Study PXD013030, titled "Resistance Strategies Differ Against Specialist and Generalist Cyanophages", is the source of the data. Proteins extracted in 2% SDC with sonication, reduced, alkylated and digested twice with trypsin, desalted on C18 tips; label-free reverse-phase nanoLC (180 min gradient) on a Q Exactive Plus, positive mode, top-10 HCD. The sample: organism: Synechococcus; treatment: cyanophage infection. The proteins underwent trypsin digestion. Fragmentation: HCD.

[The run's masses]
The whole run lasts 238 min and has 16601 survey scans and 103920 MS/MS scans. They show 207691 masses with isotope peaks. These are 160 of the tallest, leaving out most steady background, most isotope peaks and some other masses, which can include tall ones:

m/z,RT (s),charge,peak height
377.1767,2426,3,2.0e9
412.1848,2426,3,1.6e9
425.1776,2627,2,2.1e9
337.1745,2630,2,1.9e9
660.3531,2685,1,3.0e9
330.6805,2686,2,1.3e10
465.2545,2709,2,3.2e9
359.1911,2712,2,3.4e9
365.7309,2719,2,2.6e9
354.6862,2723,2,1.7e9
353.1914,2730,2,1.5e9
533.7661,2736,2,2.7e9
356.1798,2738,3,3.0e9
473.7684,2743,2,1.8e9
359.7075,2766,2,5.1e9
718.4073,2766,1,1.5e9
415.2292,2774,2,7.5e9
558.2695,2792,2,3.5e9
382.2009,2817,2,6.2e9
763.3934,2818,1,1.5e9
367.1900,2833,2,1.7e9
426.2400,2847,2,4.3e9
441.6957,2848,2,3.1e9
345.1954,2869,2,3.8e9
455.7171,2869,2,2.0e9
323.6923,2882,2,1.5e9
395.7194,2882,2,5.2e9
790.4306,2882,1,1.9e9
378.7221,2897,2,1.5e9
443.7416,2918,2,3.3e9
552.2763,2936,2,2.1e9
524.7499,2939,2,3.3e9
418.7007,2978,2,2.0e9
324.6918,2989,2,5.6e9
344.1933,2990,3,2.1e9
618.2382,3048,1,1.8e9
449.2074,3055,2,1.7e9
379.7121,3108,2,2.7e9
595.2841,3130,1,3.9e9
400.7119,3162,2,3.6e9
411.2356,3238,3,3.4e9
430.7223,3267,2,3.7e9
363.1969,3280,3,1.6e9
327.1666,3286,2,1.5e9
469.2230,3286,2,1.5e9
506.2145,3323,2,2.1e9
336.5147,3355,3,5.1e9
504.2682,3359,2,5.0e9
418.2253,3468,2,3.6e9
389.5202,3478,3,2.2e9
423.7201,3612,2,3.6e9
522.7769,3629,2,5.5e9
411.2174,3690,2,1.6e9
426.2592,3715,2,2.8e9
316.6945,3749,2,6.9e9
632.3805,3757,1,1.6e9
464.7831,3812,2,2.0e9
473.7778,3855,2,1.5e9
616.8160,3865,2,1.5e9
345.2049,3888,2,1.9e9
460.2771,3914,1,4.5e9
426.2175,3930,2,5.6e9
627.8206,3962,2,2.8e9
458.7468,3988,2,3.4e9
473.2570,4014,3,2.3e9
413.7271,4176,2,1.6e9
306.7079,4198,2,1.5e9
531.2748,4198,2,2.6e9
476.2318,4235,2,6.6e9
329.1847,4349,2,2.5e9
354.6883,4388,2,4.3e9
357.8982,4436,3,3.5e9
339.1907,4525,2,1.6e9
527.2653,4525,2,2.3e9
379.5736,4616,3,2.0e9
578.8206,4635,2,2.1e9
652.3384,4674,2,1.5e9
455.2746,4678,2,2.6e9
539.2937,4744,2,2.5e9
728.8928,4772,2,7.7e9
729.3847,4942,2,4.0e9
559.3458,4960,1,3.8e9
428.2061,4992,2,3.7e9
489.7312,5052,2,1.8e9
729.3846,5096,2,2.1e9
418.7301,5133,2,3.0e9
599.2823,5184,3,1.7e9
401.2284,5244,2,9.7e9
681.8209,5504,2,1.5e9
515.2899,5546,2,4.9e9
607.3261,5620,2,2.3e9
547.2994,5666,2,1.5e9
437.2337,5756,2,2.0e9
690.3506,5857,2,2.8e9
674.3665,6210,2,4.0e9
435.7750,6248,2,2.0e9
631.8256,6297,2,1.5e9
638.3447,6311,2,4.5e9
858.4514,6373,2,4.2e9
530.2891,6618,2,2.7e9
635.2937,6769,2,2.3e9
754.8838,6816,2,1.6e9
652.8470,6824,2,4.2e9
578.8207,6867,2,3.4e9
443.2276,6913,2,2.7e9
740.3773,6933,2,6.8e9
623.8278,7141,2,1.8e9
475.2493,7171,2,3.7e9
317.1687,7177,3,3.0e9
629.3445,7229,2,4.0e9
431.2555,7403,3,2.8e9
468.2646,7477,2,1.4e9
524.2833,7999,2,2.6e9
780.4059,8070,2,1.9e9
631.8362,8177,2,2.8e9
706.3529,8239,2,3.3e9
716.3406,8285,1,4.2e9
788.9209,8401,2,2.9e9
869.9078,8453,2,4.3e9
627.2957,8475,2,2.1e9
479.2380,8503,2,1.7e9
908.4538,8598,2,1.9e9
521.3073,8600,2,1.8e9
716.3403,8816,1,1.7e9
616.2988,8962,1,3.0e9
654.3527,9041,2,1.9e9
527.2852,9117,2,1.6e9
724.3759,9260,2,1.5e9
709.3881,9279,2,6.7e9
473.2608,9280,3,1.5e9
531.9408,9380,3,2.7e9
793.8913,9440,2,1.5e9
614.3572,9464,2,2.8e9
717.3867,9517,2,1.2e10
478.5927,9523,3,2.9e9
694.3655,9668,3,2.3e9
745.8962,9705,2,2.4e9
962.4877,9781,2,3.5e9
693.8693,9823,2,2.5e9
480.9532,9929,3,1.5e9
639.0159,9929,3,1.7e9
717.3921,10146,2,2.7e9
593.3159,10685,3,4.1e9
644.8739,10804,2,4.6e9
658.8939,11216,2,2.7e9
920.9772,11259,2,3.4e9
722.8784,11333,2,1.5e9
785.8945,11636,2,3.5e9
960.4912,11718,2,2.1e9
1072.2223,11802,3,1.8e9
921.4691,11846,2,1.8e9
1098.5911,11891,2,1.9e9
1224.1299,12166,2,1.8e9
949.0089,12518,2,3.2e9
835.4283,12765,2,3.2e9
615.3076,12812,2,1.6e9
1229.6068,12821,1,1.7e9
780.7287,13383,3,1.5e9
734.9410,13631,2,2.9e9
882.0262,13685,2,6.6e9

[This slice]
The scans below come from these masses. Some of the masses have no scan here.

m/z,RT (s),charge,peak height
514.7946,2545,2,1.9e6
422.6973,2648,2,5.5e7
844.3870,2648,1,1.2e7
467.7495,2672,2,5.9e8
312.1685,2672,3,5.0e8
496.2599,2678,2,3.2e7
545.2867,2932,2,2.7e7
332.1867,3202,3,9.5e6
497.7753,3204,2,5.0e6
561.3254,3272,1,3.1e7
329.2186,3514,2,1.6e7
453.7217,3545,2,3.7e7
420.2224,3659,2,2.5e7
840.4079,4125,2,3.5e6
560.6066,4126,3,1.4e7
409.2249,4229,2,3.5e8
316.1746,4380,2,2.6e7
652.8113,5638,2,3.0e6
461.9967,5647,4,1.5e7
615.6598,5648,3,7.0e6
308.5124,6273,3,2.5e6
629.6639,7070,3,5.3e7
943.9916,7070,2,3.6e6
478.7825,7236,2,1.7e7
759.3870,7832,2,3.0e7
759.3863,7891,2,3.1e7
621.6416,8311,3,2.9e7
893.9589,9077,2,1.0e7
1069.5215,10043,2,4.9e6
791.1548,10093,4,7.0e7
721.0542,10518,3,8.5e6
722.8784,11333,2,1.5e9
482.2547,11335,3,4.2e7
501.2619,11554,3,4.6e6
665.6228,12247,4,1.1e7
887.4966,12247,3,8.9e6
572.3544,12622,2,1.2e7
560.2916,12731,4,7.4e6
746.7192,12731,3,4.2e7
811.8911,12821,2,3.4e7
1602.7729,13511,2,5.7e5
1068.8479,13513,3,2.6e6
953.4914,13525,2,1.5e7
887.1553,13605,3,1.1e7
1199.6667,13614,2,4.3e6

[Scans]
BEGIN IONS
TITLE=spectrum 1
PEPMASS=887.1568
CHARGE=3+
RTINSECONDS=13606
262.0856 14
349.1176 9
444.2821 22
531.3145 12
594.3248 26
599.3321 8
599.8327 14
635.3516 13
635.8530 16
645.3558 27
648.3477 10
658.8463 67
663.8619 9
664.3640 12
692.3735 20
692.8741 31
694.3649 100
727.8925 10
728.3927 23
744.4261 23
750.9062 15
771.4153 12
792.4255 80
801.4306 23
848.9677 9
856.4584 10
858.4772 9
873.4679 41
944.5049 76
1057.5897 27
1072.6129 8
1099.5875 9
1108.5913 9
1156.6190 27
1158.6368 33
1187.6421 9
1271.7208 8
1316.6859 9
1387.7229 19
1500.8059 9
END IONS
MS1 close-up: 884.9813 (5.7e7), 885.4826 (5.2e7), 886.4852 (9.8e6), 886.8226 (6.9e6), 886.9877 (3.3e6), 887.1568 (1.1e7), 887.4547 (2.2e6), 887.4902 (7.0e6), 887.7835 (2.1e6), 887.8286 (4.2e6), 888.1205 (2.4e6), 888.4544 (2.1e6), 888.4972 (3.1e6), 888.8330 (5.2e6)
Peptide: IHELRPLTLDEALTLAEVNSPSLK
Certainty: high
Annotation: 444.2821 [y4], 531.3145 [y5], 645.3558 [y6], 744.4261 [y7], 873.4679 [y8], 944.5049 [y9], 1057.5897 [y10], 1158.6368 [y11], 1271.7208 [y12], 1108.5913 [b20^2+], 727.8925 [y14-NH3^2+], 1099.5875 [b20-H2O^2+]

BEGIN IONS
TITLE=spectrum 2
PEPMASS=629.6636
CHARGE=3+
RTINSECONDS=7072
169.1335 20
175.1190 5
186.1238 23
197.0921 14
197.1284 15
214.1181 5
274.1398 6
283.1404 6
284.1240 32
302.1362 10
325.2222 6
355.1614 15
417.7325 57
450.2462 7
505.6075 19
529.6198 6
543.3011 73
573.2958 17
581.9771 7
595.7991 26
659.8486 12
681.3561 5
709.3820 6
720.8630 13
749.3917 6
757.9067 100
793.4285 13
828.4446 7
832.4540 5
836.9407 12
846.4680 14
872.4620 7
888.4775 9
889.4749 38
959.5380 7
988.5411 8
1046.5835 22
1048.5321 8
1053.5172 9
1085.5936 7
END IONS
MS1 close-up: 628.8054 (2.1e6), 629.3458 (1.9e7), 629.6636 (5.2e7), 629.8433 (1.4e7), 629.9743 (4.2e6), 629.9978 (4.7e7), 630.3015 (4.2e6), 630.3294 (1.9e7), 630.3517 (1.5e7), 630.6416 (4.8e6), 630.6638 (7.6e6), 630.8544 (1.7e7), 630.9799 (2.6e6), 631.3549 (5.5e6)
Peptide: [Acetyl]-TASAPVKPGSDLRDQFR
Certainty: very high
Annotation: 175.1190 [y1], 450.2462 [y3], 283.1404 [y4^2+], 417.7325 [y6^2+], 595.7991 [y10^2+], 659.8486 [y11^2+], 709.3820 [y12^2+], 757.9067 [y13^2+], 793.4285 [y14^2+], 836.9407 [y15^2+], 872.4620 [y16^2+], 581.9771 [y16^3+], 302.1362 [b3], 1053.5172 [b11], 749.3917 [y13-NH3^2+], 197.0921 [b2-H2O], 284.1240 [b3-H2O], 355.1614 [b4-H2O], 274.1398 [a3], 169.1335 [internal PV-CO], 197.1284 [internal PV], 325.2222 [internal PVK]

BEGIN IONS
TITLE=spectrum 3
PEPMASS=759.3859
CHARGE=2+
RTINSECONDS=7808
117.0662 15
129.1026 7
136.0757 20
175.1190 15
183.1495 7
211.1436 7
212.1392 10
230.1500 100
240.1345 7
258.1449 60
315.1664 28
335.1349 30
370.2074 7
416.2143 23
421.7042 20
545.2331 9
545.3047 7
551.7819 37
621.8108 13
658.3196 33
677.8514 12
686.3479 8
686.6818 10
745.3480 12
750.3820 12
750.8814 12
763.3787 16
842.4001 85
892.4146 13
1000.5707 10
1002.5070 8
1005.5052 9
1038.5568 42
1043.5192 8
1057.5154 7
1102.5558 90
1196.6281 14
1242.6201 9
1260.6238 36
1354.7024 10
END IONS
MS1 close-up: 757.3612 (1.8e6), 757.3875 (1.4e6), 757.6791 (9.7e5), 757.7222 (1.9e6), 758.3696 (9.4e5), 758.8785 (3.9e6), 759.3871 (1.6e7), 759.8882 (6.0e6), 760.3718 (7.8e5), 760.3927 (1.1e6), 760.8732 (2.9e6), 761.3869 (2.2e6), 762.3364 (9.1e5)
Peptide: [Carbamidomethyl]-SLGTPLEAM[Oxidation]AEAVR
Certainty: low
Annotation: 175.1190 [y1], 545.3047 [y5], 763.3787 [y7], 892.4146 [y8], 1005.5052 [y9], 1102.5558 [y10], 551.7819 [y10^2+], 1260.6238 [y12], 258.1449 [b2], 315.1664 [b3], 416.2143 [b4], 1038.5568 [y10-CH4SO], 1196.6281 [y12-CH4SO], 1242.6201 [y12-H2O], 621.8108 [y12-H2O^2+], 240.1345 [b2-H2O], 117.0662 [a1], 230.1500 [a2], 750.3820 [precursor-H2O^2+], 183.1495 [internal PL-CO], 211.1436 [internal PL], 750.8814 [precursor-H2O^2+ isotope]

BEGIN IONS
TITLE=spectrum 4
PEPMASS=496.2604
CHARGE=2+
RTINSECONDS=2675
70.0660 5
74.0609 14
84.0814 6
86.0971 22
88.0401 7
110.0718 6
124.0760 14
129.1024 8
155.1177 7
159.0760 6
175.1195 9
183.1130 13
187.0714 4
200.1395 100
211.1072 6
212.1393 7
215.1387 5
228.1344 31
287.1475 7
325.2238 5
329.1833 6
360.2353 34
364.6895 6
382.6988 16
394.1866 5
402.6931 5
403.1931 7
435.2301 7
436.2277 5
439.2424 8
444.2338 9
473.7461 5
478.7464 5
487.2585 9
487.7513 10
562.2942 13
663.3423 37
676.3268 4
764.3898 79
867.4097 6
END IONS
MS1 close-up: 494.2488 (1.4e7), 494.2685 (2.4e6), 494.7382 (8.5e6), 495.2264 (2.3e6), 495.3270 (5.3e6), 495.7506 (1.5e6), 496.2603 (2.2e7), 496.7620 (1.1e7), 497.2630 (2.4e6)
Peptide: NLTTSDK[Carbamidomethyl]R
Certainty: moderate
Annotation: 175.1195 [y1], 360.2353 [y2], 562.2942 [y4], 663.3423 [y5], 764.3898 [y6], 382.6988 [y6^2+], 439.2424 [y7^2+], 228.1344 [b2], 329.1833 [b3], 211.1072 [b2-NH3], 200.1395 [a2], 487.2585 [precursor-H2O^2+], 487.7513 [precursor-NH3^2+], 215.1387 [internal LT], 74.0609 [Imm-T], 86.0971 [Imm-L/I], 88.0401 [Imm-D]

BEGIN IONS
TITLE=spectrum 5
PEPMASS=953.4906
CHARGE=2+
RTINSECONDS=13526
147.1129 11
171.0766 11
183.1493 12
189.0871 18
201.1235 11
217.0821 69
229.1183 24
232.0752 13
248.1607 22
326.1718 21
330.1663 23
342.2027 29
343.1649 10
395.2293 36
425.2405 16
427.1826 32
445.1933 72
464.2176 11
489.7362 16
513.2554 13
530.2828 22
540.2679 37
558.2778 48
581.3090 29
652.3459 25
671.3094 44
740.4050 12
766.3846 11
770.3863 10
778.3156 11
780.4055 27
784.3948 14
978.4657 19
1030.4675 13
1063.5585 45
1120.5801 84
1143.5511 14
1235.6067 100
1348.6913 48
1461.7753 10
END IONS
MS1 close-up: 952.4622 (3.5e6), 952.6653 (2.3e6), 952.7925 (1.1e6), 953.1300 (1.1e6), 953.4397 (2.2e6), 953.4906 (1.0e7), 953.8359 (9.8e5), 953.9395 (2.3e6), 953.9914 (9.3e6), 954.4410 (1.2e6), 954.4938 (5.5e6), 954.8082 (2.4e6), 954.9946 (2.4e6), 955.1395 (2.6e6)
Peptide: SELDLLDGPSVQAWFTK
Certainty: high
Annotation: 147.1129 [y1], 248.1607 [y2], 395.2293 [y3], 581.3090 [y4], 652.3459 [y5], 780.4055 [y6], 1063.5585 [y9], 1120.5801 [y10], 1235.6067 [y11], 1348.6913 [y12], 1461.7753 [y13], 217.0821 [b2], 330.1663 [b3], 445.1933 [b4], 558.2778 [b5], 427.1826 [b4-H2O], 540.2679 [b5-H2O], 189.0871 [a2], 530.2828 [a5], 201.1235 [internal LD-CO], 229.1183 [internal LD], 342.2027 [internal LDL]

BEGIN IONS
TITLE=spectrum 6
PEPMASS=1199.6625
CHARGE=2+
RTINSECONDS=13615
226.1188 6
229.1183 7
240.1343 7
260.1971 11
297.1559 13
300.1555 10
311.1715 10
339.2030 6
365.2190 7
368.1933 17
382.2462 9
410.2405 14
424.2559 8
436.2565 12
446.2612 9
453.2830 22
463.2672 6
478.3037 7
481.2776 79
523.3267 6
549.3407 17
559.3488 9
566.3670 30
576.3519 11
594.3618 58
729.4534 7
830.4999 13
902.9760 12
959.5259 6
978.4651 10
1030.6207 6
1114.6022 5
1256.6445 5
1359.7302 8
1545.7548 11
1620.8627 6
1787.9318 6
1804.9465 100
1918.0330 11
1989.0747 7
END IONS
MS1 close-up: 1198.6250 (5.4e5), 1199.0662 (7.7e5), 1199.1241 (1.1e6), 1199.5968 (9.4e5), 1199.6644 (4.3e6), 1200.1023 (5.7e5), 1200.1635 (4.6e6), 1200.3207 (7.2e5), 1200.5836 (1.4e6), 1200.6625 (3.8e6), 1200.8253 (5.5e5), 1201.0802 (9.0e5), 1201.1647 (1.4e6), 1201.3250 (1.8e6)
Peptide: IGPAAALPSGGFSNQSITGLLADLK
Certainty: high
Annotation: 260.1971 [y2], 446.2612 [y4], 559.3488 [y5], 729.4534 [y7], 830.4999 [y8], 1030.6207 [y10], 1620.8627 [y16], 1804.9465 [y18], 902.9760 [y18^2+], 1918.0330 [y19], 959.5259 [y19^2+], 1989.0747 [y20], 1114.6022 [y23^2+], 339.2030 [b4], 410.2405 [b5], 481.2776 [b6], 594.3618 [b7], 1787.9318 [y18-NH3], 463.2672 [b6-H2O], 576.3519 [b7-H2O], 382.2462 [a5], 453.2830 [a6], 566.3670 [a7], 226.1188 [internal GPA], 229.1183 [internal DL], 240.1343 [internal PAA], 297.1559 [internal GPAA], 300.1555 [internal LAD], 311.1715 [internal PAAA], 424.2559 [internal PAAAL]

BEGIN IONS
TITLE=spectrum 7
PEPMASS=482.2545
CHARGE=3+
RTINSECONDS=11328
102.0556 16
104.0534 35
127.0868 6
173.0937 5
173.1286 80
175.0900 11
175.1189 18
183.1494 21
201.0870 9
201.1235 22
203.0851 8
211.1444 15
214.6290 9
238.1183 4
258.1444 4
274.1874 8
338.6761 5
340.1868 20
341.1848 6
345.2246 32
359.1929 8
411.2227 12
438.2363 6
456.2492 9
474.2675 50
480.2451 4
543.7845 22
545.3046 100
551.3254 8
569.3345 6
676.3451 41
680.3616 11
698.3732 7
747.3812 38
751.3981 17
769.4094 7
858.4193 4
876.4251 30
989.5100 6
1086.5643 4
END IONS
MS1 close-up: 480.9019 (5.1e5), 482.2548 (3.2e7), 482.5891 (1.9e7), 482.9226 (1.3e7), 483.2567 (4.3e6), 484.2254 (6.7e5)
Peptide: SLGTPLEAMAEAVR
Certainty: very high
Annotation: 175.1189 [y1], 274.1874 [y2], 345.2246 [y3], 474.2675 [y4], 545.3046 [y5], 676.3451 [y6], 338.6761 [y6^2+], 747.3812 [y7], 876.4251 [y8], 989.5100 [y9], 1086.5643 [y10], 543.7845 [y10^2+], 201.1235 [b2], 258.1444 [b3], 359.1929 [b4], 456.2492 [b5], 569.3345 [b6], 698.3732 [b7], 769.4094 [b8], 858.4193 [y8-H2O], 341.1848 [b4-H2O], 438.2363 [b5-H2O], 680.3616 [b7-H2O], 751.3981 [b8-H2O], 173.1286 [a2], 173.0937 [internal EA-CO], 175.0900 [internal AM-CO], 183.1494 [internal PL-CO], 201.0870 [internal EA], 203.0851 [internal AM], 211.1444 [internal PL], 340.1868 [internal PLE], 411.2227 [internal PLEA], 102.0556 [Imm-E], 104.0534 [Imm-M]

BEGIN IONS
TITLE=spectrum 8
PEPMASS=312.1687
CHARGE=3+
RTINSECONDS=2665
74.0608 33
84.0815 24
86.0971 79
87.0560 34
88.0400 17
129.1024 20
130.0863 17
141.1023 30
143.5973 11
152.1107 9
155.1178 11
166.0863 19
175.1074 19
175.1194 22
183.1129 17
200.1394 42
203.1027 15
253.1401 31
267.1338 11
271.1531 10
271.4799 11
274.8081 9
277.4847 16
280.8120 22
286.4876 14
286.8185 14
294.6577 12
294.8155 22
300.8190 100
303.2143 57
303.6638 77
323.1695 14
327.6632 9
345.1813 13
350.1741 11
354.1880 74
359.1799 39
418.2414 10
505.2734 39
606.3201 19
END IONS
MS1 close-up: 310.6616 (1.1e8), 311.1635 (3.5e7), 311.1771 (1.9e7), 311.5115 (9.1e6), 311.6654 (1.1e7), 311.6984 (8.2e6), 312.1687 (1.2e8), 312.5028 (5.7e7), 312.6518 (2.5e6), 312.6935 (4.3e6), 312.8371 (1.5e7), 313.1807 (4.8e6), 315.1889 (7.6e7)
Peptide: NLTTSDKR
Certainty: high
Annotation: 175.1194 [y1], 303.2143 [y2], 152.1107 [y2^2+], 418.2414 [y3], 505.2734 [y4], 253.1401 [y4^2+], 606.3201 [y5], 303.6638 [y5^2+], 354.1880 [y6^2+], 143.5973 [y2-NH3^2+], 294.6577 [y5-H2O^2+], 345.1813 [y6-H2O^2+], 87.0560 [a1], 200.1394 [a2], 175.1074 [internal TT-CO], 203.1027 [internal TT], 74.0608 [Imm-T], 84.0815 [Imm-K-NH3], 86.0971 [Imm-L/I], 88.0400 [Imm-D]

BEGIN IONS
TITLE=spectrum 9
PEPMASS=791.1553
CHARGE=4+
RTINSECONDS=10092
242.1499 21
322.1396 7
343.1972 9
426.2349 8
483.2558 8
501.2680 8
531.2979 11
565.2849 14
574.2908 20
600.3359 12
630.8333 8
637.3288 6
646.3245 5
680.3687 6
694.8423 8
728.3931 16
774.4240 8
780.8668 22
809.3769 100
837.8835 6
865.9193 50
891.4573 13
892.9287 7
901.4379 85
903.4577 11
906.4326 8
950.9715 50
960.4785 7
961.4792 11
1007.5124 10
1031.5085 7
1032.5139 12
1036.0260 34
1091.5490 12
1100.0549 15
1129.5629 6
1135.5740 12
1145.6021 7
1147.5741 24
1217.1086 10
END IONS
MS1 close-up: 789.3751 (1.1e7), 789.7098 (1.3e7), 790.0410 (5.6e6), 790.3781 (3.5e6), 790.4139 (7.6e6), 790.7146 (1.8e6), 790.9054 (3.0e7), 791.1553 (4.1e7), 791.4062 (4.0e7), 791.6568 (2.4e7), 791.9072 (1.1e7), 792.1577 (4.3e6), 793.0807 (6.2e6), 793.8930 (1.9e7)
Peptide: none found

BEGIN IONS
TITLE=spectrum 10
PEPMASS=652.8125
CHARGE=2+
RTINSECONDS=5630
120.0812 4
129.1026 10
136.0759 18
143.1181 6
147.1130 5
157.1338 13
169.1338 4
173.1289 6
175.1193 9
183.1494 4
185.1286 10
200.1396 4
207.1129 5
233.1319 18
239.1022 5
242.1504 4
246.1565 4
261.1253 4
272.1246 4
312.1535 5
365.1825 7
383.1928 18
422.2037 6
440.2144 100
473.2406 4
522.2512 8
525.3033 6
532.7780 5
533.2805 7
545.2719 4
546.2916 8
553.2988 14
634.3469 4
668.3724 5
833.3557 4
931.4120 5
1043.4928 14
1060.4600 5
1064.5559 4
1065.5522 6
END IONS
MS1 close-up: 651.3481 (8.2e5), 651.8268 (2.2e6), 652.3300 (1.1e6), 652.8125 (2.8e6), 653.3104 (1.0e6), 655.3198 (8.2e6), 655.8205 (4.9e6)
Peptide: M[Oxidation]IPLC[Carbamidomethyl]SPQDAR isolated at M+1
Certainty: low
Annotation: 175.1193 [y1], 246.1565 [y2], 833.3557 [y7], 1043.4928 [y9], 522.2512 [y9^2+], 261.1253 [b2], 233.1319 [a2]

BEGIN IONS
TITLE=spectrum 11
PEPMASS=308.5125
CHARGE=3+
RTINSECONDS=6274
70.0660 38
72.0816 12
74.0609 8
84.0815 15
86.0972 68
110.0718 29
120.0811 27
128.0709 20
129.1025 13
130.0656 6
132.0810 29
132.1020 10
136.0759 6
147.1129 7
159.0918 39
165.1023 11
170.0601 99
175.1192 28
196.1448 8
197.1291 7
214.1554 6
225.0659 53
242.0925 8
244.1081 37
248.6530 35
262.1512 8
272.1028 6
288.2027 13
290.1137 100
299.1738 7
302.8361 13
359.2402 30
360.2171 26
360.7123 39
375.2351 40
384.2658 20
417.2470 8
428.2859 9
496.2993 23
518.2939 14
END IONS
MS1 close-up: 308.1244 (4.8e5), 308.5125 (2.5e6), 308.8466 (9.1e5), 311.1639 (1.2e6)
Peptide: WQLHALR
Certainty: very high
Annotation: 175.1192 [y1], 288.2027 [y2], 359.2402 [y3], 496.2993 [y4], 248.6530 [y4^2+], 360.7123 [y6-NH3^2+], 302.8361 [precursor-NH3^3+], 86.0972 [Imm-L/I], 110.0718 [Imm-H], 159.0918 [Imm-W]

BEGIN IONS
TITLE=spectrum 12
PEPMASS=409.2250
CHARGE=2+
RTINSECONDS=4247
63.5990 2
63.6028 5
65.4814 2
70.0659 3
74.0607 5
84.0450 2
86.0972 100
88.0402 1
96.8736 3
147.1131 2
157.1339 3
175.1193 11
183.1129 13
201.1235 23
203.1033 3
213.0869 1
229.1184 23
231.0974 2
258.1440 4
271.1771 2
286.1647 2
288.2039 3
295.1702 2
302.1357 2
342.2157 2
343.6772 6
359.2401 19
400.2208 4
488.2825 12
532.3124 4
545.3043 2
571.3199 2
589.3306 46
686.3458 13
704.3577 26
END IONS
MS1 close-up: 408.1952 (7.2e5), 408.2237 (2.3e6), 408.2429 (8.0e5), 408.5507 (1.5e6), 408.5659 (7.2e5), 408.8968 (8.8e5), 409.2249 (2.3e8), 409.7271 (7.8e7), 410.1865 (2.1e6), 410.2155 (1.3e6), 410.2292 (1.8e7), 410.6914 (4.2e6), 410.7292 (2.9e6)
Peptide: LDTEAIR
Certainty: very high
Annotation: 175.1193 [y1], 288.2039 [y2], 359.2401 [y3], 488.2825 [y4], 589.3306 [y5], 295.1702 [y5^2+], 704.3577 [y6], 229.1184 [b2], 271.1771 [y2-NH3], 342.2157 [y3-NH3], 571.3199 [y5-H2O], 286.1647 [y5-H2O^2+], 686.3458 [y6-H2O], 343.6772 [y6-H2O^2+], 201.1235 [a2], 400.2208 [precursor-H2O^2+], 203.1033 [internal TE-CO], 213.0869 [internal TE-H2O], 231.0974 [internal TE], 302.1357 [internal TEA], 74.0607 [Imm-T], 84.0450 [Imm-E-H2O], 86.0972 [Imm-L/I], 88.0402 [Imm-D]

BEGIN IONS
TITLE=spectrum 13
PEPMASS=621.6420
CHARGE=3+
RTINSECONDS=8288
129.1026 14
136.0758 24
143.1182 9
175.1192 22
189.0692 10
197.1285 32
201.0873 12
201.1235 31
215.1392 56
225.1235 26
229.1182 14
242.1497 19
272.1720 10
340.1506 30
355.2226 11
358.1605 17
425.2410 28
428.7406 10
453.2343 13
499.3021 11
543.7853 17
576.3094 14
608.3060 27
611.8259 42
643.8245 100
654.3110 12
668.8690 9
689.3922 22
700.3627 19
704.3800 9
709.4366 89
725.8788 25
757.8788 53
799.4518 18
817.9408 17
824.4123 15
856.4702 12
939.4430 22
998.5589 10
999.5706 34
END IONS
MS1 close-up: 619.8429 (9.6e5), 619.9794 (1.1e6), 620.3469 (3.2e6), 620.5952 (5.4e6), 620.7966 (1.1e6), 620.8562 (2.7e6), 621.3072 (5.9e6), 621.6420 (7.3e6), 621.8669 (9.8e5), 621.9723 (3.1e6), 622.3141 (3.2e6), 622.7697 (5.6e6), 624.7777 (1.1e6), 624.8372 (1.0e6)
Peptide: no peptide assigned

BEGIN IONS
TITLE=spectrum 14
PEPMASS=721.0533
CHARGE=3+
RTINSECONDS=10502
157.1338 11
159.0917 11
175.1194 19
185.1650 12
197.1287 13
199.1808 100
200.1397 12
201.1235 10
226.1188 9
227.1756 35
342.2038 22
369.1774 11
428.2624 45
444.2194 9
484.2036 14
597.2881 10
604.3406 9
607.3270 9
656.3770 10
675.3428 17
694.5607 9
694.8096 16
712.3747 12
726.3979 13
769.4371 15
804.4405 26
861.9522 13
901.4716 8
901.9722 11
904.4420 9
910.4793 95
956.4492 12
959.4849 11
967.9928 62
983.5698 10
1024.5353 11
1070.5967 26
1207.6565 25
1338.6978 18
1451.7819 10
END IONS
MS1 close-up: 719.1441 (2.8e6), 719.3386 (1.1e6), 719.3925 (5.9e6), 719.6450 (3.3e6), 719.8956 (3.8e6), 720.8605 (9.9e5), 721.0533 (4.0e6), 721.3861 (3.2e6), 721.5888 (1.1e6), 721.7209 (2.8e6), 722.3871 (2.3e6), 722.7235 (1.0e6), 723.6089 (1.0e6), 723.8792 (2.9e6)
Peptide: IIDPDGVIMHSTINNLPVGR
Certainty: very high
Annotation: 175.1194 [y1], 428.2624 [y4], 769.4371 [y7], 983.5698 [y9], 1070.5967 [y10], 1207.6565 [y11], 1338.6978 [y12], 1451.7819 [y13], 726.3979 [y13^2+], 804.4405 [y15^2+], 861.9522 [y16^2+], 910.4793 [y17^2+], 967.9928 [y18^2+], 1024.5353 [y19^2+], 227.1756 [b2], 342.2038 [b3], 901.4716 [y17-H2O^2+], 901.9722 [y17-NH3^2+], 959.4849 [y18-NH3^2+], 199.1808 [a2], 197.1287 [internal PV], 369.1774 [internal PDGV]

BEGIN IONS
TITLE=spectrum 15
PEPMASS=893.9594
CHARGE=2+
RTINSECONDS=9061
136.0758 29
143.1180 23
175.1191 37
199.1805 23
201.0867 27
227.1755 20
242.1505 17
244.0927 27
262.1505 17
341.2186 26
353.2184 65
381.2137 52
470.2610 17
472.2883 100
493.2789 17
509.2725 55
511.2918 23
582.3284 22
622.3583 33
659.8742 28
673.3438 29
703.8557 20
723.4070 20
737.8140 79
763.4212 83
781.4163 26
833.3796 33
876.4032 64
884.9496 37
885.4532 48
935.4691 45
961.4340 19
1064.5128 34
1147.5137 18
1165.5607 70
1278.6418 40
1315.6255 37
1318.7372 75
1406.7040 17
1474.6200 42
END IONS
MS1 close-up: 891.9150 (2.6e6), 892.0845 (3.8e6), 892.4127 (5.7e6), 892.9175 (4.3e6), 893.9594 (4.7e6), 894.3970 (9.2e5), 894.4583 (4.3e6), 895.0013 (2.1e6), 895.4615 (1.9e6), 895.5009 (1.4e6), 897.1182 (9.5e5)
Peptide: [Gln->pyro-Glu]-QVGIQLTEGDGPHPLSR
Certainty: very high
Annotation: 175.1191 [y1], 262.1505 [y2], 472.2883 [y4], 763.4212 [y7], 935.4691 [y9], 1064.5128 [y10], 1165.5607 [y11], 1278.6418 [y12], 1406.7040 [y13], 703.8557 [y13^2+], 381.2137 [b4], 509.2725 [b5], 622.3583 [b6], 723.4070 [b7], 1315.6255 [b13], 353.2184 [a4], 884.9496 [precursor-H2O^2+], 885.4532 [precursor-NH3^2+], 242.1505 [internal IQ]

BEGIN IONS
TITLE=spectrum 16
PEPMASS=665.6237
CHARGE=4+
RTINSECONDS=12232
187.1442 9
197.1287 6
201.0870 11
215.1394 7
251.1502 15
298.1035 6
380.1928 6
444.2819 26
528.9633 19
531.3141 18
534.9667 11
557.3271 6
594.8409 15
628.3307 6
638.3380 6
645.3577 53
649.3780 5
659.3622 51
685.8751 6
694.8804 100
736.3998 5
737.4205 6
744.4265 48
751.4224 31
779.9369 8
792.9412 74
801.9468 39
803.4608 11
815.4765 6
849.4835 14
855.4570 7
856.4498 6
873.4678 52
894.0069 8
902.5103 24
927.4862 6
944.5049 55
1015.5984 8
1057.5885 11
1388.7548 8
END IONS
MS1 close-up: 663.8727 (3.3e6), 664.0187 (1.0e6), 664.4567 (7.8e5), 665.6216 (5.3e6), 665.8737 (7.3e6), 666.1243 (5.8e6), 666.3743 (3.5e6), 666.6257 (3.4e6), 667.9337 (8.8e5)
The same neutral mass as scan 1, in a different charge state, but 23 min earlier. The peaks in common include scan 1's y4, y5, y6, y7, y8, y9 and y10.
Peptide: IHELRPLTLDEALTLAEVNSPSLK
Certainty: very high
Annotation: 444.2819 [y4], 531.3141 [y5], 645.3577 [y6], 744.4265 [y7], 873.4678 [y8], 944.5049 [y9], 1057.5885 [y10], 736.3998 [y14^2+], 251.1502 [b2], 380.1928 [b3], 649.3780 [b5], 594.8409 [b10^2+], 659.3622 [b11^2+], 1388.7548 [b12], 694.8804 [b12^2+], 751.4224 [b13^2+], 801.9468 [b14^2+], 534.9667 [b14^3+], 894.0069 [b16^2+], 628.3307 [y6-NH3], 855.4570 [y8-H2O], 927.4862 [y9-NH3], 685.8751 [b12-H2O^2+], 792.9412 [b14-H2O^2+], 849.4835 [b15-H2O^2+], 187.1442 [internal LT-CO], 197.1287 [internal LT-H2O], 201.0870 [internal EA], 215.1394 [internal LT]

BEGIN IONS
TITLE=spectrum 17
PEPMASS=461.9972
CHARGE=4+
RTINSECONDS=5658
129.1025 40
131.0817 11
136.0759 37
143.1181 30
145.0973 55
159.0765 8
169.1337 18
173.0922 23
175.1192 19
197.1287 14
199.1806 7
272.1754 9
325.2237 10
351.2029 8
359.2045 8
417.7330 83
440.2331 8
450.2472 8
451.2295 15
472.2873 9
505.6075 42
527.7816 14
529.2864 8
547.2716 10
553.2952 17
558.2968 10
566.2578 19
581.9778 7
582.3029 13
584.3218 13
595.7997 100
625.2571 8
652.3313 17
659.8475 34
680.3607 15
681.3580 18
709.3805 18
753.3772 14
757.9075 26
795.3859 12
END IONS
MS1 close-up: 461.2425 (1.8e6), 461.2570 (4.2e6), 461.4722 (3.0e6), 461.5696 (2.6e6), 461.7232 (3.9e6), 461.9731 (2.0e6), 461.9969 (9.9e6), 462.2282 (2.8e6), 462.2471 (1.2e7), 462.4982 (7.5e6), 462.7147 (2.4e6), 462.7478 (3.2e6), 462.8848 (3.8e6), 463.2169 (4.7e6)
Relative to scan 2, this peptide measures about 42.01 Da lighter. The peaks in common include scan 2's y1, y3, y6^2+, y10^2+, y11^2+, y12^2+, y13^2+ and y16^3+.
Peptide: TASAPVKPGSDLRDQFR
Certainty: very high
Annotation: 175.1192 [y1], 450.2472 [y3], 417.7330 [y6^2+], 547.2716 [y9^2+], 595.7997 [y10^2+], 659.8475 [y11^2+], 440.2331 [y11^3+], 709.3805 [y12^2+], 757.9075 [y13^2+], 505.6075 [y13^3+], 529.2864 [y14^3+], 558.2968 [y15^3+], 581.9778 [y16^3+], 173.0922 [b2], 145.0973 [a2], 131.0817 [internal AS-CO], 159.0765 [internal AS], 169.1337 [internal PV-CO], 197.1287 [internal PV], 325.2237 [internal PVK]

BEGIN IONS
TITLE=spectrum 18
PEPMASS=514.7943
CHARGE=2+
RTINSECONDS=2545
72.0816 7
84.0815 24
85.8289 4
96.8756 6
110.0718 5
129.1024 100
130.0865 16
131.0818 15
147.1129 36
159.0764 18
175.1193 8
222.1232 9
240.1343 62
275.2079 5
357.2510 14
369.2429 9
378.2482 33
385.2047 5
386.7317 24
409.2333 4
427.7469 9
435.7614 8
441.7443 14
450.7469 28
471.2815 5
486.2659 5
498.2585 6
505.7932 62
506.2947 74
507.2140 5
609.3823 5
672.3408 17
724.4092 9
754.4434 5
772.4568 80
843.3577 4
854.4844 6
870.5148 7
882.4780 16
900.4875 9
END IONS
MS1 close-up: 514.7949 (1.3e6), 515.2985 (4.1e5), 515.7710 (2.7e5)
Peptide: SADNRKPLK
Certainty: very high
Annotation: 147.1129 [y1], 357.2510 [y3], 378.2482 [y6^2+], 870.5148 [y7], 435.7614 [y7^2+], 471.2815 [y8^2+], 159.0764 [b2], 672.3408 [b6], 385.2047 [b7^2+], 882.4780 [b8], 441.7443 [b8^2+], 129.1024 [y1-H2O], 130.0865 [y1-NH3], 131.0818 [a2], 854.4844 [a8], 505.7932 [precursor-H2O^2+], 84.0815 [Imm-K-NH3], 506.2947 [precursor-H2O^2+ isotope]

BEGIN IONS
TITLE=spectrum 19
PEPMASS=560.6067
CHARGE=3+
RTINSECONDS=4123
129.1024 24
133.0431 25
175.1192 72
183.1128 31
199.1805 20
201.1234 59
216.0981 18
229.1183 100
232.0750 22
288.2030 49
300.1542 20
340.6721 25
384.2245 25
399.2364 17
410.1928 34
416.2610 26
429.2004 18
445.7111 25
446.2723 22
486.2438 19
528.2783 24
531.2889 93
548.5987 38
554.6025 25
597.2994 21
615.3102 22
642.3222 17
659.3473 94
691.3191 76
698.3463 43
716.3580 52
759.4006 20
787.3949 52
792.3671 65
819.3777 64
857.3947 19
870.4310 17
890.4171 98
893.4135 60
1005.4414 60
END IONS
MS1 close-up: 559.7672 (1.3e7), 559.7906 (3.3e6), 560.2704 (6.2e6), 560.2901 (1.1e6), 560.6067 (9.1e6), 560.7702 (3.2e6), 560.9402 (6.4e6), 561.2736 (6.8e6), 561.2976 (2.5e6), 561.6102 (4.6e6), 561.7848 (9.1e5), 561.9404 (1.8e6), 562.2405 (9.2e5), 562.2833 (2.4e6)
Peptide: RLEESTATTC[Carbamidomethyl]NEIR
Certainty: very high
Annotation: 175.1192 [y1], 288.2030 [y2], 531.2889 [y4], 691.3191 [y5], 792.3671 [y6], 893.4135 [y7], 399.2364 [b3], 528.2783 [b4], 615.3102 [b5], 716.3580 [b6], 787.3949 [b7], 597.2994 [b5-H2O], 698.3463 [b6-H2O], 870.4310 [b8-H2O], 486.2438 [b9-H2O^2+], 759.4006 [a7], 554.6025 [precursor-H2O^3+], 133.0431 [Imm-C(cam)]
Probable co-eluting peptide: LDAC[Carbamidomethyl]QDQIR/2 at m/z 559.77, with 229.1183 [b2], 300.1542 [b3], 416.2610 [y3], 659.3473 [y5], 819.3777 [y6], 890.4171 [y7], 1005.4414 [y8]

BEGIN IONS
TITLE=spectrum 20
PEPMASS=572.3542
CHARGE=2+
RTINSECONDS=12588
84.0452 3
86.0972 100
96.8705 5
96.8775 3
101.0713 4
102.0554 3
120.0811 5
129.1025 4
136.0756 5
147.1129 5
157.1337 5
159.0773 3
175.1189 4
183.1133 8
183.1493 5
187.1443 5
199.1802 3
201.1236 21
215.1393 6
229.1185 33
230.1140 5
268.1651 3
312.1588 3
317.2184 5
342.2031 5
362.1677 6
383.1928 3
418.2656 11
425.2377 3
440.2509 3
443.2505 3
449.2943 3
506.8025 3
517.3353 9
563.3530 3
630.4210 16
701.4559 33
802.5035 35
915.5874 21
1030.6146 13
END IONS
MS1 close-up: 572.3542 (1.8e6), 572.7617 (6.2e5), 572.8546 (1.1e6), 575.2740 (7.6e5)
Peptide: LDLTALVTGLK
Certainty: very high
Annotation: 147.1129 [y1], 317.2184 [y3], 418.2656 [y4], 517.3353 [y5], 630.4210 [y6], 701.4559 [y7], 802.5035 [y8], 915.5874 [y9], 1030.6146 [y10], 229.1185 [b2], 342.2031 [b3], 443.2505 [b4], 129.1025 [y1-H2O], 449.2943 [y9-H2O^2+], 506.8025 [y10-H2O^2+], 425.2377 [b4-H2O], 201.1236 [a2], 563.3530 [precursor-H2O^2+], 159.0773 [internal TG], 187.1443 [internal LT-CO], 215.1393 [internal LT], 86.0972 [Imm-L/I]

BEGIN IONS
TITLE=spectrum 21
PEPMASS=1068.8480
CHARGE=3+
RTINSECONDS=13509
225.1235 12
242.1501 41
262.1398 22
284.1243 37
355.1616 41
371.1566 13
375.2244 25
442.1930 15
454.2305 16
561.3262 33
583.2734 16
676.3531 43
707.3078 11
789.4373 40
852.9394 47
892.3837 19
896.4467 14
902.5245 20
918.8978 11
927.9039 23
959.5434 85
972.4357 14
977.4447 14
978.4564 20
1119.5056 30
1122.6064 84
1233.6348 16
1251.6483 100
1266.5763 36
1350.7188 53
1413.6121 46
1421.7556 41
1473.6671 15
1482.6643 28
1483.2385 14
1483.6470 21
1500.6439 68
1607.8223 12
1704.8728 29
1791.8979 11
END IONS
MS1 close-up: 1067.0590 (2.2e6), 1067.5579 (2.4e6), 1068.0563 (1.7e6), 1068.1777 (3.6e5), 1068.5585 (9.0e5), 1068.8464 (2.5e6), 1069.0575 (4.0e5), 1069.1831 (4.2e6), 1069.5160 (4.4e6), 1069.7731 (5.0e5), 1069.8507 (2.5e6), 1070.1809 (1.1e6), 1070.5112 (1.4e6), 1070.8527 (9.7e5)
Peptide: IQQDTDRDFFM[Oxidation]SPGEAVEYGLIDSVIDK
Certainty: high
Annotation: 262.1398 [y2], 375.2244 [y3], 561.3262 [y5], 676.3531 [y6], 789.4373 [y7], 902.5245 [y8], 959.5434 [y9], 1122.6064 [y10], 1251.6483 [y11], 1350.7188 [y12], 1421.7556 [y13], 1607.8223 [y15], 1704.8728 [y16], 852.9394 [y16^2+], 1791.8979 [y17], 242.1501 [b2], 972.4357 [b8], 1119.5056 [b9], 1266.5763 [b10], 1413.6121 [b11], 707.3078 [b11^2+], 1500.6439 [b12], 892.3837 [b15^2+], 927.9039 [b16^2+], 977.4447 [b17^2+], 1233.6348 [y11-H2O], 1473.6671 [y26-NH3^2+], 225.1235 [b2-NH3], 918.8978 [b16-H2O^2+], 284.1243 [internal PGE], 355.1616 [internal PGEA], 371.1566 [internal SPGE], 454.2305 [internal PGEAV], 583.2734 [internal PGEAVE]

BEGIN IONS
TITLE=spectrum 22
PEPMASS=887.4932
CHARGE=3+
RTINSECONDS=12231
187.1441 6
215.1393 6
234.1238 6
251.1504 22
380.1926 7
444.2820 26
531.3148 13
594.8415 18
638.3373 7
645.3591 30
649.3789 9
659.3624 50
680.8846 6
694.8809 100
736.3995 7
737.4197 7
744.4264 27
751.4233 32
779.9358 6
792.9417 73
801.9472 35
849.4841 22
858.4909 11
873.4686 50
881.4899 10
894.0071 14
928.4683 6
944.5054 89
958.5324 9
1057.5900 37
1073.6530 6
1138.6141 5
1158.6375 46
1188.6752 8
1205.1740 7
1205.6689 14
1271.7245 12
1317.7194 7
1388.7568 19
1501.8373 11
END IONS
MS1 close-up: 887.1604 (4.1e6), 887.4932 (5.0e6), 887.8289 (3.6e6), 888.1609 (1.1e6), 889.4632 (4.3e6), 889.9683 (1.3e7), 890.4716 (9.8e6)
Peptide: IHELRPLTLDEALTLAEVNSPSLK isolated at M+1
Certainty: very high
Annotation: 444.2820 [y4], 531.3148 [y5], 645.3591 [y6], 744.4264 [y7], 873.4686 [y8], 944.5054 [y9], 1057.5900 [y10], 1158.6375 [y11], 1271.7245 [y12], 736.3995 [y14^2+], 1205.1740 [y22^2+], 251.1504 [b2], 380.1926 [b3], 649.3789 [b5], 1073.6530 [b9], 1188.6752 [b10], 594.8415 [b10^2+], 1317.7194 [b11], 659.3624 [b11^2+], 1388.7568 [b12], 694.8809 [b12^2+], 1501.8373 [b13], 751.4233 [b13^2+], 801.9472 [b14^2+], 858.4909 [b15^2+], 894.0071 [b16^2+], 958.5324 [b17^2+], 792.9417 [b14-H2O^2+], 849.4841 [b15-H2O^2+], 881.4899 [precursor-NH3^3+], 187.1441 [internal LT-CO], 215.1393 [internal LT], 1205.6689 [y22^2+ isotope]

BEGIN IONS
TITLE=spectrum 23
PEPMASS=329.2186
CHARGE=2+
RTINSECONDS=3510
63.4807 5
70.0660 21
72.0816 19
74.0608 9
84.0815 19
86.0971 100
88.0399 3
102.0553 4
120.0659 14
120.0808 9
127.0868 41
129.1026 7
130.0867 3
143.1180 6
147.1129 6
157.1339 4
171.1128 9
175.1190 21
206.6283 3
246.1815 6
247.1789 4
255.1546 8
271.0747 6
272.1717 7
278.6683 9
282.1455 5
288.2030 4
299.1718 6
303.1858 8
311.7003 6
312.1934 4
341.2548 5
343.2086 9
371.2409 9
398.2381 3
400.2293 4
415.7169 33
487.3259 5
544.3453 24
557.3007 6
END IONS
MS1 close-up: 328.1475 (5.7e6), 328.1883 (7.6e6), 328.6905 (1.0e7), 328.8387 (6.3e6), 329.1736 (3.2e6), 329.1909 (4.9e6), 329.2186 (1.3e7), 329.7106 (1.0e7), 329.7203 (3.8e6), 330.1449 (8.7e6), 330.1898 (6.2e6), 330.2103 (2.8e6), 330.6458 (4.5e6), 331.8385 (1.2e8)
Peptide: LGAAVVK
Certainty: low
Annotation: 147.1129 [y1], 246.1815 [y2], 487.3259 [y5], 544.3453 [y6], 171.1128 [b2], 129.1026 [y1-H2O], 130.0867 [y1-NH3], 143.1180 [a2], 299.1718 [internal GAAV], 72.0816 [Imm-V], 84.0815 [Imm-K-NH3], 86.0971 [Imm-L/I]

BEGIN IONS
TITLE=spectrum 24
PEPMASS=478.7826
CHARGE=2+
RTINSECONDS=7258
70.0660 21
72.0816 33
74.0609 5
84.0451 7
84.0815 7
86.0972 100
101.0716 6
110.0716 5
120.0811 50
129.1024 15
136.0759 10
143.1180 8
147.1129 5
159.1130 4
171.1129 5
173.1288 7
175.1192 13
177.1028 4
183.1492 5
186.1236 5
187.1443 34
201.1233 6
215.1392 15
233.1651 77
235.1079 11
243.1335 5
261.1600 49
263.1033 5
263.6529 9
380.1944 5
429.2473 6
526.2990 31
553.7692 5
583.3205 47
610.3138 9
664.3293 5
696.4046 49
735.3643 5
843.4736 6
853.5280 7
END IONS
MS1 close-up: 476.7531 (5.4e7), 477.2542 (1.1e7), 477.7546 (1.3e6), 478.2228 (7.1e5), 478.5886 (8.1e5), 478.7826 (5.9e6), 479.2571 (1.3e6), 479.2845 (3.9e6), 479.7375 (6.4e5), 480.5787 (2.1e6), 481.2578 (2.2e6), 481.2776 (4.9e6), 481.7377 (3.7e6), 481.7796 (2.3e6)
Peptide: LFLGPPGAGK
Certainty: very high
Annotation: 147.1129 [y1], 429.2473 [y5], 526.2990 [y6], 263.6529 [y6^2+], 583.3205 [y7], 696.4046 [y8], 843.4736 [y9], 261.1600 [b2], 129.1024 [y1-H2O], 186.1236 [y2-H2O], 233.1651 [a2], 143.1180 [internal LG-CO], 171.1129 [internal LG], 380.1944 [internal PPGAG], 70.0660 [Imm-P], 84.0815 [Imm-K-NH3], 86.0972 [Imm-L/I], 120.0811 [Imm-F]

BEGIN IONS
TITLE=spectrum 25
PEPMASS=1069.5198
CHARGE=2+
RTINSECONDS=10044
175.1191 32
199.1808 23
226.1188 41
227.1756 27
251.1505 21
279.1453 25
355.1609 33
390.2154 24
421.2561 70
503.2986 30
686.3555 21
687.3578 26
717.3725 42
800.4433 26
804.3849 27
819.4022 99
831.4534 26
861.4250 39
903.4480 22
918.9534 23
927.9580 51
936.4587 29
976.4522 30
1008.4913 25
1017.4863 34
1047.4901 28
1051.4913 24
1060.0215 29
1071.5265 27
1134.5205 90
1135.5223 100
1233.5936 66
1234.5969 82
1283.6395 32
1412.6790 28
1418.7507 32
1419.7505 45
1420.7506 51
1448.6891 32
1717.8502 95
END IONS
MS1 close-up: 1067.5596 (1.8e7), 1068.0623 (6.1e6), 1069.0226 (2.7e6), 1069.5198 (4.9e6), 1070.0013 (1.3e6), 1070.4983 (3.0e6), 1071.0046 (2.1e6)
Peptide: LLEEGFDVVSADGSPNM[Oxidation]LAR isolated at M+2
Certainty: high
Annotation: 175.1191 [y1], 717.3725 [y6], 861.4250 [y8], 976.4522 [y9], 1047.4901 [y10], 1134.5205 [y11], 1233.5936 [y12], 227.1756 [b2], 804.3849 [b7], 903.4480 [b8], 199.1808 [a2], 1135.5223 [y11 isotope], 1234.5969 [y12 isotope]

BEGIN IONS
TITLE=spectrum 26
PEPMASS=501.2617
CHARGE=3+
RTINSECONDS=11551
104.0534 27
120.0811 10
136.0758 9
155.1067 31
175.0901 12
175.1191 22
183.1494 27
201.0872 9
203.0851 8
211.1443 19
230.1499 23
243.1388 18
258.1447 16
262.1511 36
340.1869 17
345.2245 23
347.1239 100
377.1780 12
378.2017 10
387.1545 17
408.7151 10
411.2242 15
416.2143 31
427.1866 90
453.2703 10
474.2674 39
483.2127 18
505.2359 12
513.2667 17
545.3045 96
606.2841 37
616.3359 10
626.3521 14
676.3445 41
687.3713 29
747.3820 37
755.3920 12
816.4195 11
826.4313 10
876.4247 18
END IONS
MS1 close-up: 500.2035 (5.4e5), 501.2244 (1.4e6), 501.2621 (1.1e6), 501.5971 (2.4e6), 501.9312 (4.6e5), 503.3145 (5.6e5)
Against scan 7, the neutral mass is about 57.02 Da heavier. Shared peaks include that scan's y1, y3, y4, y5, y6, y7 and y8. Moved by the same mass: scan 7's b2 to 258.1447, b4 to 416.2143, b5 to 513.2667, b6 to 626.3521, b7 to 755.3920.
Peptide: [Carbamidomethyl]-SLGTPLEAMAEAVR
Certainty: moderate
Annotation: 175.1191 [y1], 345.2245 [y3], 474.2674 [y4], 545.3045 [y5], 676.3445 [y6], 747.3820 [y7], 876.4247 [y8], 258.1447 [b2], 416.2143 [b4], 513.2667 [b5], 626.3521 [b6], 755.3920 [b7], 826.4313 [b8], 230.1499 [a2], 175.0901 [internal AM-CO], 183.1494 [internal PL-CO], 201.0872 [internal EA], 203.0851 [internal AM], 211.1443 [internal PL], 340.1869 [internal PLE], 411.2242 [internal PLEA], 104.0534 [Imm-M]

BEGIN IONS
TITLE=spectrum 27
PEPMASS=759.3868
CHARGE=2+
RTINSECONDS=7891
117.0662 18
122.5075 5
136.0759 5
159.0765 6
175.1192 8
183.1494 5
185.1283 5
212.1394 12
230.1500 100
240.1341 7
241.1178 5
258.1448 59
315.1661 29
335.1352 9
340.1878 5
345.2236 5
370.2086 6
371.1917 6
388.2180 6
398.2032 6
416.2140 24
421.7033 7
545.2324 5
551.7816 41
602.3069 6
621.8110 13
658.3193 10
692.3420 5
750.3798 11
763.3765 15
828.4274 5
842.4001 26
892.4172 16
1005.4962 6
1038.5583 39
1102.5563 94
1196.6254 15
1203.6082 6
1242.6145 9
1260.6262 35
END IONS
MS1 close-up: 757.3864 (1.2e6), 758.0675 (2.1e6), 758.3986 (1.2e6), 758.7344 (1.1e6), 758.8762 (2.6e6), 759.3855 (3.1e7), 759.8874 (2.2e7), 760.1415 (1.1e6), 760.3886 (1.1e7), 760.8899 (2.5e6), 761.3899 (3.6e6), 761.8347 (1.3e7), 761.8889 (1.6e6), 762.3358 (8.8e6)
Peptide: [Carbamidomethyl]-SLGTPLEAM[Oxidation]AEAVR
Certainty: low
Annotation: 175.1192 [y1], 345.2236 [y3], 692.3420 [y6], 763.3765 [y7], 892.4172 [y8], 1005.4962 [y9], 1102.5563 [y10], 551.7816 [y10^2+], 1203.6082 [y11], 602.3069 [y11^2+], 1260.6262 [y12], 258.1448 [b2], 315.1661 [b3], 416.2140 [b4], 1038.5583 [y10-CH4SO], 1196.6254 [y12-CH4SO], 1242.6145 [y12-H2O], 621.8110 [y12-H2O^2+], 240.1341 [b2-H2O], 398.2032 [b4-H2O], 117.0662 [a1], 230.1500 [a2], 388.2180 [a4], 750.3798 [precursor-H2O^2+], 159.0765 [internal GT], 340.1878 [internal PLE], 371.1917 [internal AEAV]

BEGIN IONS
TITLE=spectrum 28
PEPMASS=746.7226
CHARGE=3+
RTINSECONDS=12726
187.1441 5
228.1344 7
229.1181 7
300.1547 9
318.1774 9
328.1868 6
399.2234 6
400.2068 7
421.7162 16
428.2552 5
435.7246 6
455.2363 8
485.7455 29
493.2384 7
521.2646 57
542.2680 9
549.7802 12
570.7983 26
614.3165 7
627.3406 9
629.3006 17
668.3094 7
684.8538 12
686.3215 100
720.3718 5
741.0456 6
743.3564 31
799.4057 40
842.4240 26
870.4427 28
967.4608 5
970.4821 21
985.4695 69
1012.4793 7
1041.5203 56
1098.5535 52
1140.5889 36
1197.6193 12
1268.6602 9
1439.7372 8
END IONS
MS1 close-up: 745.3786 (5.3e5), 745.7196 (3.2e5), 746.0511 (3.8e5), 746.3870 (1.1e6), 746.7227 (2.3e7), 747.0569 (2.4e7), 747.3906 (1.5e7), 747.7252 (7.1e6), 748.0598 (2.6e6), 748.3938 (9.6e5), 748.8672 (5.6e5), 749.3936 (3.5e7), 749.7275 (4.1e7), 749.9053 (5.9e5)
Peptide: KADIDAEVQAVIDAIGSSHGGGK
Certainty: high
Annotation: 318.1774 [y4], 455.2363 [y5], 542.2680 [y6], 629.3006 [y7], 686.3215 [y8], 799.4057 [y9], 400.2068 [y9^2+], 870.4427 [y10], 435.7246 [y10^2+], 985.4695 [y11], 493.2384 [y11^2+], 1098.5535 [y12], 549.7802 [y12^2+], 1197.6193 [y13], 1268.6602 [y14], 614.3165 [b6], 743.3564 [b7], 842.4240 [b8], 421.7162 [b8^2+], 970.4821 [b9], 485.7455 [b9^2+], 1041.5203 [b10], 521.2646 [b10^2+], 1140.5889 [b11], 570.7983 [b11^2+], 627.3406 [b12^2+], 684.8538 [b13^2+], 1439.7372 [b14], 720.3718 [b14^2+], 668.3094 [y8-H2O], 967.4608 [y11-H2O], 741.0456 [precursor-NH3^3+], 228.1344 [internal VQ], 229.1181 [internal DI], 300.1547 [internal ADI], 328.1868 [internal VID], 399.2234 [internal AVID]

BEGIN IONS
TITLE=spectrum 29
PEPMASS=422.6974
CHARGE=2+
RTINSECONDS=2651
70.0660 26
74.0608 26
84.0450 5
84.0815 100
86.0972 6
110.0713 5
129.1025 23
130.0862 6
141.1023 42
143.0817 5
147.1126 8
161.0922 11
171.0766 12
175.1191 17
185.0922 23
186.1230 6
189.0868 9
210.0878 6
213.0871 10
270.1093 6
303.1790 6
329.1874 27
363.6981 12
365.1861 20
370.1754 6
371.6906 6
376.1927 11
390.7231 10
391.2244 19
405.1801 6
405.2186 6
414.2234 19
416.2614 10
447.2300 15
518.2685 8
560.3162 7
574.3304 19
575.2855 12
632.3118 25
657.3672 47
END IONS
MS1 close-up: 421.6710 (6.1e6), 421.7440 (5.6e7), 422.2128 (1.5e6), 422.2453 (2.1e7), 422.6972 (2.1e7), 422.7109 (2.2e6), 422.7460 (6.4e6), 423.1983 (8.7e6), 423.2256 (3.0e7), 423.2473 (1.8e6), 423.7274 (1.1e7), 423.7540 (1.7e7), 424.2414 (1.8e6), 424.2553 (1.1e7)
Peptide: DPGGAASGGR
Certainty: high
Annotation: 175.1191 [y1], 376.1927 [y4], 447.2300 [y5], 518.2685 [y6], 575.2855 [y7], 632.3118 [y8], 365.1861 [y9^2+], 213.0871 [b2], 270.1093 [b3], 185.0922 [a2], 70.0660 [Imm-P]

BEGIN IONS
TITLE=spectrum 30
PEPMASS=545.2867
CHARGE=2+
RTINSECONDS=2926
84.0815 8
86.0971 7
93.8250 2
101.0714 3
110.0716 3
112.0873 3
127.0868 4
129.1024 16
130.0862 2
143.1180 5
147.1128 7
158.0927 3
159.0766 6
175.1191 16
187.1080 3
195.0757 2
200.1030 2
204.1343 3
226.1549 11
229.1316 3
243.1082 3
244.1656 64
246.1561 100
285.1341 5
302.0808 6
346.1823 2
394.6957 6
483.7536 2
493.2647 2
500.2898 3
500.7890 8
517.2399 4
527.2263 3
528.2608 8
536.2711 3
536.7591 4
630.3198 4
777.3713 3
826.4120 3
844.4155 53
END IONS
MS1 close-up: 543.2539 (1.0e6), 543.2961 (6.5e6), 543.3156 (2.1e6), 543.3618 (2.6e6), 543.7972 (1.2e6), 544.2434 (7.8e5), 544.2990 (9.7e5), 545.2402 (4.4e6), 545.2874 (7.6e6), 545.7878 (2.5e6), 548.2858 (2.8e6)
Peptide: [Carbamidomethyl]-RVSTEVDAR
Certainty: low
Annotation: 175.1191 [y1], 246.1561 [y2], 777.3713 [y7], 630.3198 [b5], 844.4155 [b7], 158.0927 [y1-NH3], 229.1316 [y2-NH3], 826.4120 [b7-H2O], 187.1080 [internal VS], 112.0873 [Imm-R-NH3]

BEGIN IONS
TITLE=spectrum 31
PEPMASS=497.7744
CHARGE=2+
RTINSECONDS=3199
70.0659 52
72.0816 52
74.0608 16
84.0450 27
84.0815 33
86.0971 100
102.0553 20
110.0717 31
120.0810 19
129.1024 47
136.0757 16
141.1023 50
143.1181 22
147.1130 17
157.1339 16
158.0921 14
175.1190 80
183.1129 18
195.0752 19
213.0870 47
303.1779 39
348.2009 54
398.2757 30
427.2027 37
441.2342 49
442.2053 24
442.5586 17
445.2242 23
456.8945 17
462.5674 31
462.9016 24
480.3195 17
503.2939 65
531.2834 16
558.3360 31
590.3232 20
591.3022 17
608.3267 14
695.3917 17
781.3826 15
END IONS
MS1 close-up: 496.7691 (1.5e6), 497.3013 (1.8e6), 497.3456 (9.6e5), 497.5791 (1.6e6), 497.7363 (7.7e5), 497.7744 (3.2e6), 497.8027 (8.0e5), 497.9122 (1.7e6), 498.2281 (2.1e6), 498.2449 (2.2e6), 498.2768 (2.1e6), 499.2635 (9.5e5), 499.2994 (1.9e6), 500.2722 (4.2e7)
Peptide: LGEHNVVAR
Certainty: very high
Annotation: 175.1190 [y1], 558.3360 [y5], 695.3917 [y6], 348.2009 [y6^2+], 441.2342 [y8^2+], 158.0921 [y1-NH3], 143.1181 [a2], 72.0816 [Imm-V], 84.0450 [Imm-E-H2O], 86.0971 [Imm-L/I], 102.0553 [Imm-E], 110.0717 [Imm-H]

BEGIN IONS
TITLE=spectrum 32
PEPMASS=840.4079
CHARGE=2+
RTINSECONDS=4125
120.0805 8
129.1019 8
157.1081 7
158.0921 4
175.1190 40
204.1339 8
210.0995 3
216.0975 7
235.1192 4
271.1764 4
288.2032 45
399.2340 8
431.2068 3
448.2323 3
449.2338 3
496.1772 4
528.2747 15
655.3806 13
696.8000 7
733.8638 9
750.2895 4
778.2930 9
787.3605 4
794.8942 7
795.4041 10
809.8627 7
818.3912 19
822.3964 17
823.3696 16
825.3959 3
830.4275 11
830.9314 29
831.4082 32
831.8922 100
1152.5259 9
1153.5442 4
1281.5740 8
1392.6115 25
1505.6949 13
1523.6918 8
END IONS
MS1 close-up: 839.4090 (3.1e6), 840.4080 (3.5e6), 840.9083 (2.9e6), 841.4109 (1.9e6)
The same neutral mass as scan 19, in a different charge state and at about the same time. The peaks in common include scan 19's b3, b4, y1 and y2.
Peptide: RLEESTATTC[Carbamidomethyl]NEIR
Certainty: high
Annotation: 175.1190 [y1], 288.2032 [y2], 1152.5259 [y10], 1281.5740 [y11], 1523.6918 [y13], 399.2340 [b3], 528.2747 [b4], 1392.6115 [b12], 696.8000 [b12^2+], 1505.6949 [b13], 157.1081 [y1-H2O], 158.0921 [y1-NH3], 271.1764 [y2-NH3], 831.4082 [precursor-H2O^2+], 831.8922 [precursor-NH3^2+]

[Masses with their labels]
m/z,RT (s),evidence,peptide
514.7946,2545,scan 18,SADNRKPLK
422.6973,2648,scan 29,DPGGAASGGR
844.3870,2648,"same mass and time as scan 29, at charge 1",DPGGAASGGR
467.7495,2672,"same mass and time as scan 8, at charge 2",NLTTSDKR
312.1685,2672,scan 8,NLTTSDKR
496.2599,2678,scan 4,NLTTSDK[Carbamidomethyl]R (uncertain)
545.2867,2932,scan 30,[Carbamidomethyl]-RVSTEVDAR (uncertain)
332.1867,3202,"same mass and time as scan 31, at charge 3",LGEHNVVAR
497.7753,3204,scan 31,LGEHNVVAR
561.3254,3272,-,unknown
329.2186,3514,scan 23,LGAAVVK (uncertain)
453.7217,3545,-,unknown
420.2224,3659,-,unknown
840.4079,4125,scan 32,RLEESTATTC[Carbamidomethyl]NEIR
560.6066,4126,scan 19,RLEESTATTC[Carbamidomethyl]NEIR
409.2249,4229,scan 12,LDTEAIR
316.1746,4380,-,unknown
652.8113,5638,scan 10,M[Oxidation]IPLC[Carbamidomethyl]SPQDAR isolated at M+1 (uncertain)
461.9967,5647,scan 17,TASAPVKPGSDLRDQFR
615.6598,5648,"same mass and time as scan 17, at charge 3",TASAPVKPGSDLRDQFR
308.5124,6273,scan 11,WQLHALR
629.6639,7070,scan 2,[Acetyl]-TASAPVKPGSDLRDQFR
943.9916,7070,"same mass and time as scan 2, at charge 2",[Acetyl]-TASAPVKPGSDLRDQFR
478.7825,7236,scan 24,LFLGPPGAGK
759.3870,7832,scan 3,[Carbamidomethyl]-SLGTPLEAM[Oxidation]AEAVR (only a guess)
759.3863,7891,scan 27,[Carbamidomethyl]-SLGTPLEAM[Oxidation]AEAVR (only a guess)
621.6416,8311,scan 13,unknown
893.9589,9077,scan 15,[Gln->pyro-Glu]-QVGIQLTEGDGPHPLSR
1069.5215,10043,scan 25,LLEEGFDVVSADGSPNM[Oxidation]LAR isolated at M+2
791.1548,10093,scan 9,unknown
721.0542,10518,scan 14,IIDPDGVIMHSTINNLPVGR
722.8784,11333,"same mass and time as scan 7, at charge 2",SLGTPLEAMAEAVR
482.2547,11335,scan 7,SLGTPLEAMAEAVR
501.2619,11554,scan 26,[Carbamidomethyl]-SLGTPLEAMAEAVR (uncertain)
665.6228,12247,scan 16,IHELRPLTLDEALTLAEVNSPSLK
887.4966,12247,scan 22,IHELRPLTLDEALTLAEVNSPSLK isolated at M+1
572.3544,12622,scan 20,LDLTALVTGLK
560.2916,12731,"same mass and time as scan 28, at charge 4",KADIDAEVQAVIDAIGSSHGGGK
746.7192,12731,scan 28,KADIDAEVQAVIDAIGSSHGGGK
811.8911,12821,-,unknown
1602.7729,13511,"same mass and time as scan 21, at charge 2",IQQDTDRDFFM[Oxidation]SPGEAVEYGLIDSVIDK
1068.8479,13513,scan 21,IQQDTDRDFFM[Oxidation]SPGEAVEYGLIDSVIDK
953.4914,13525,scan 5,SELDLLDGPSVQAWFTK
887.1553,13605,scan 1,IHELRPLTLDEALTLAEVNSPSLK
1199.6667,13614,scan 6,IGPAAALPSGGFSNQSITGLLADLK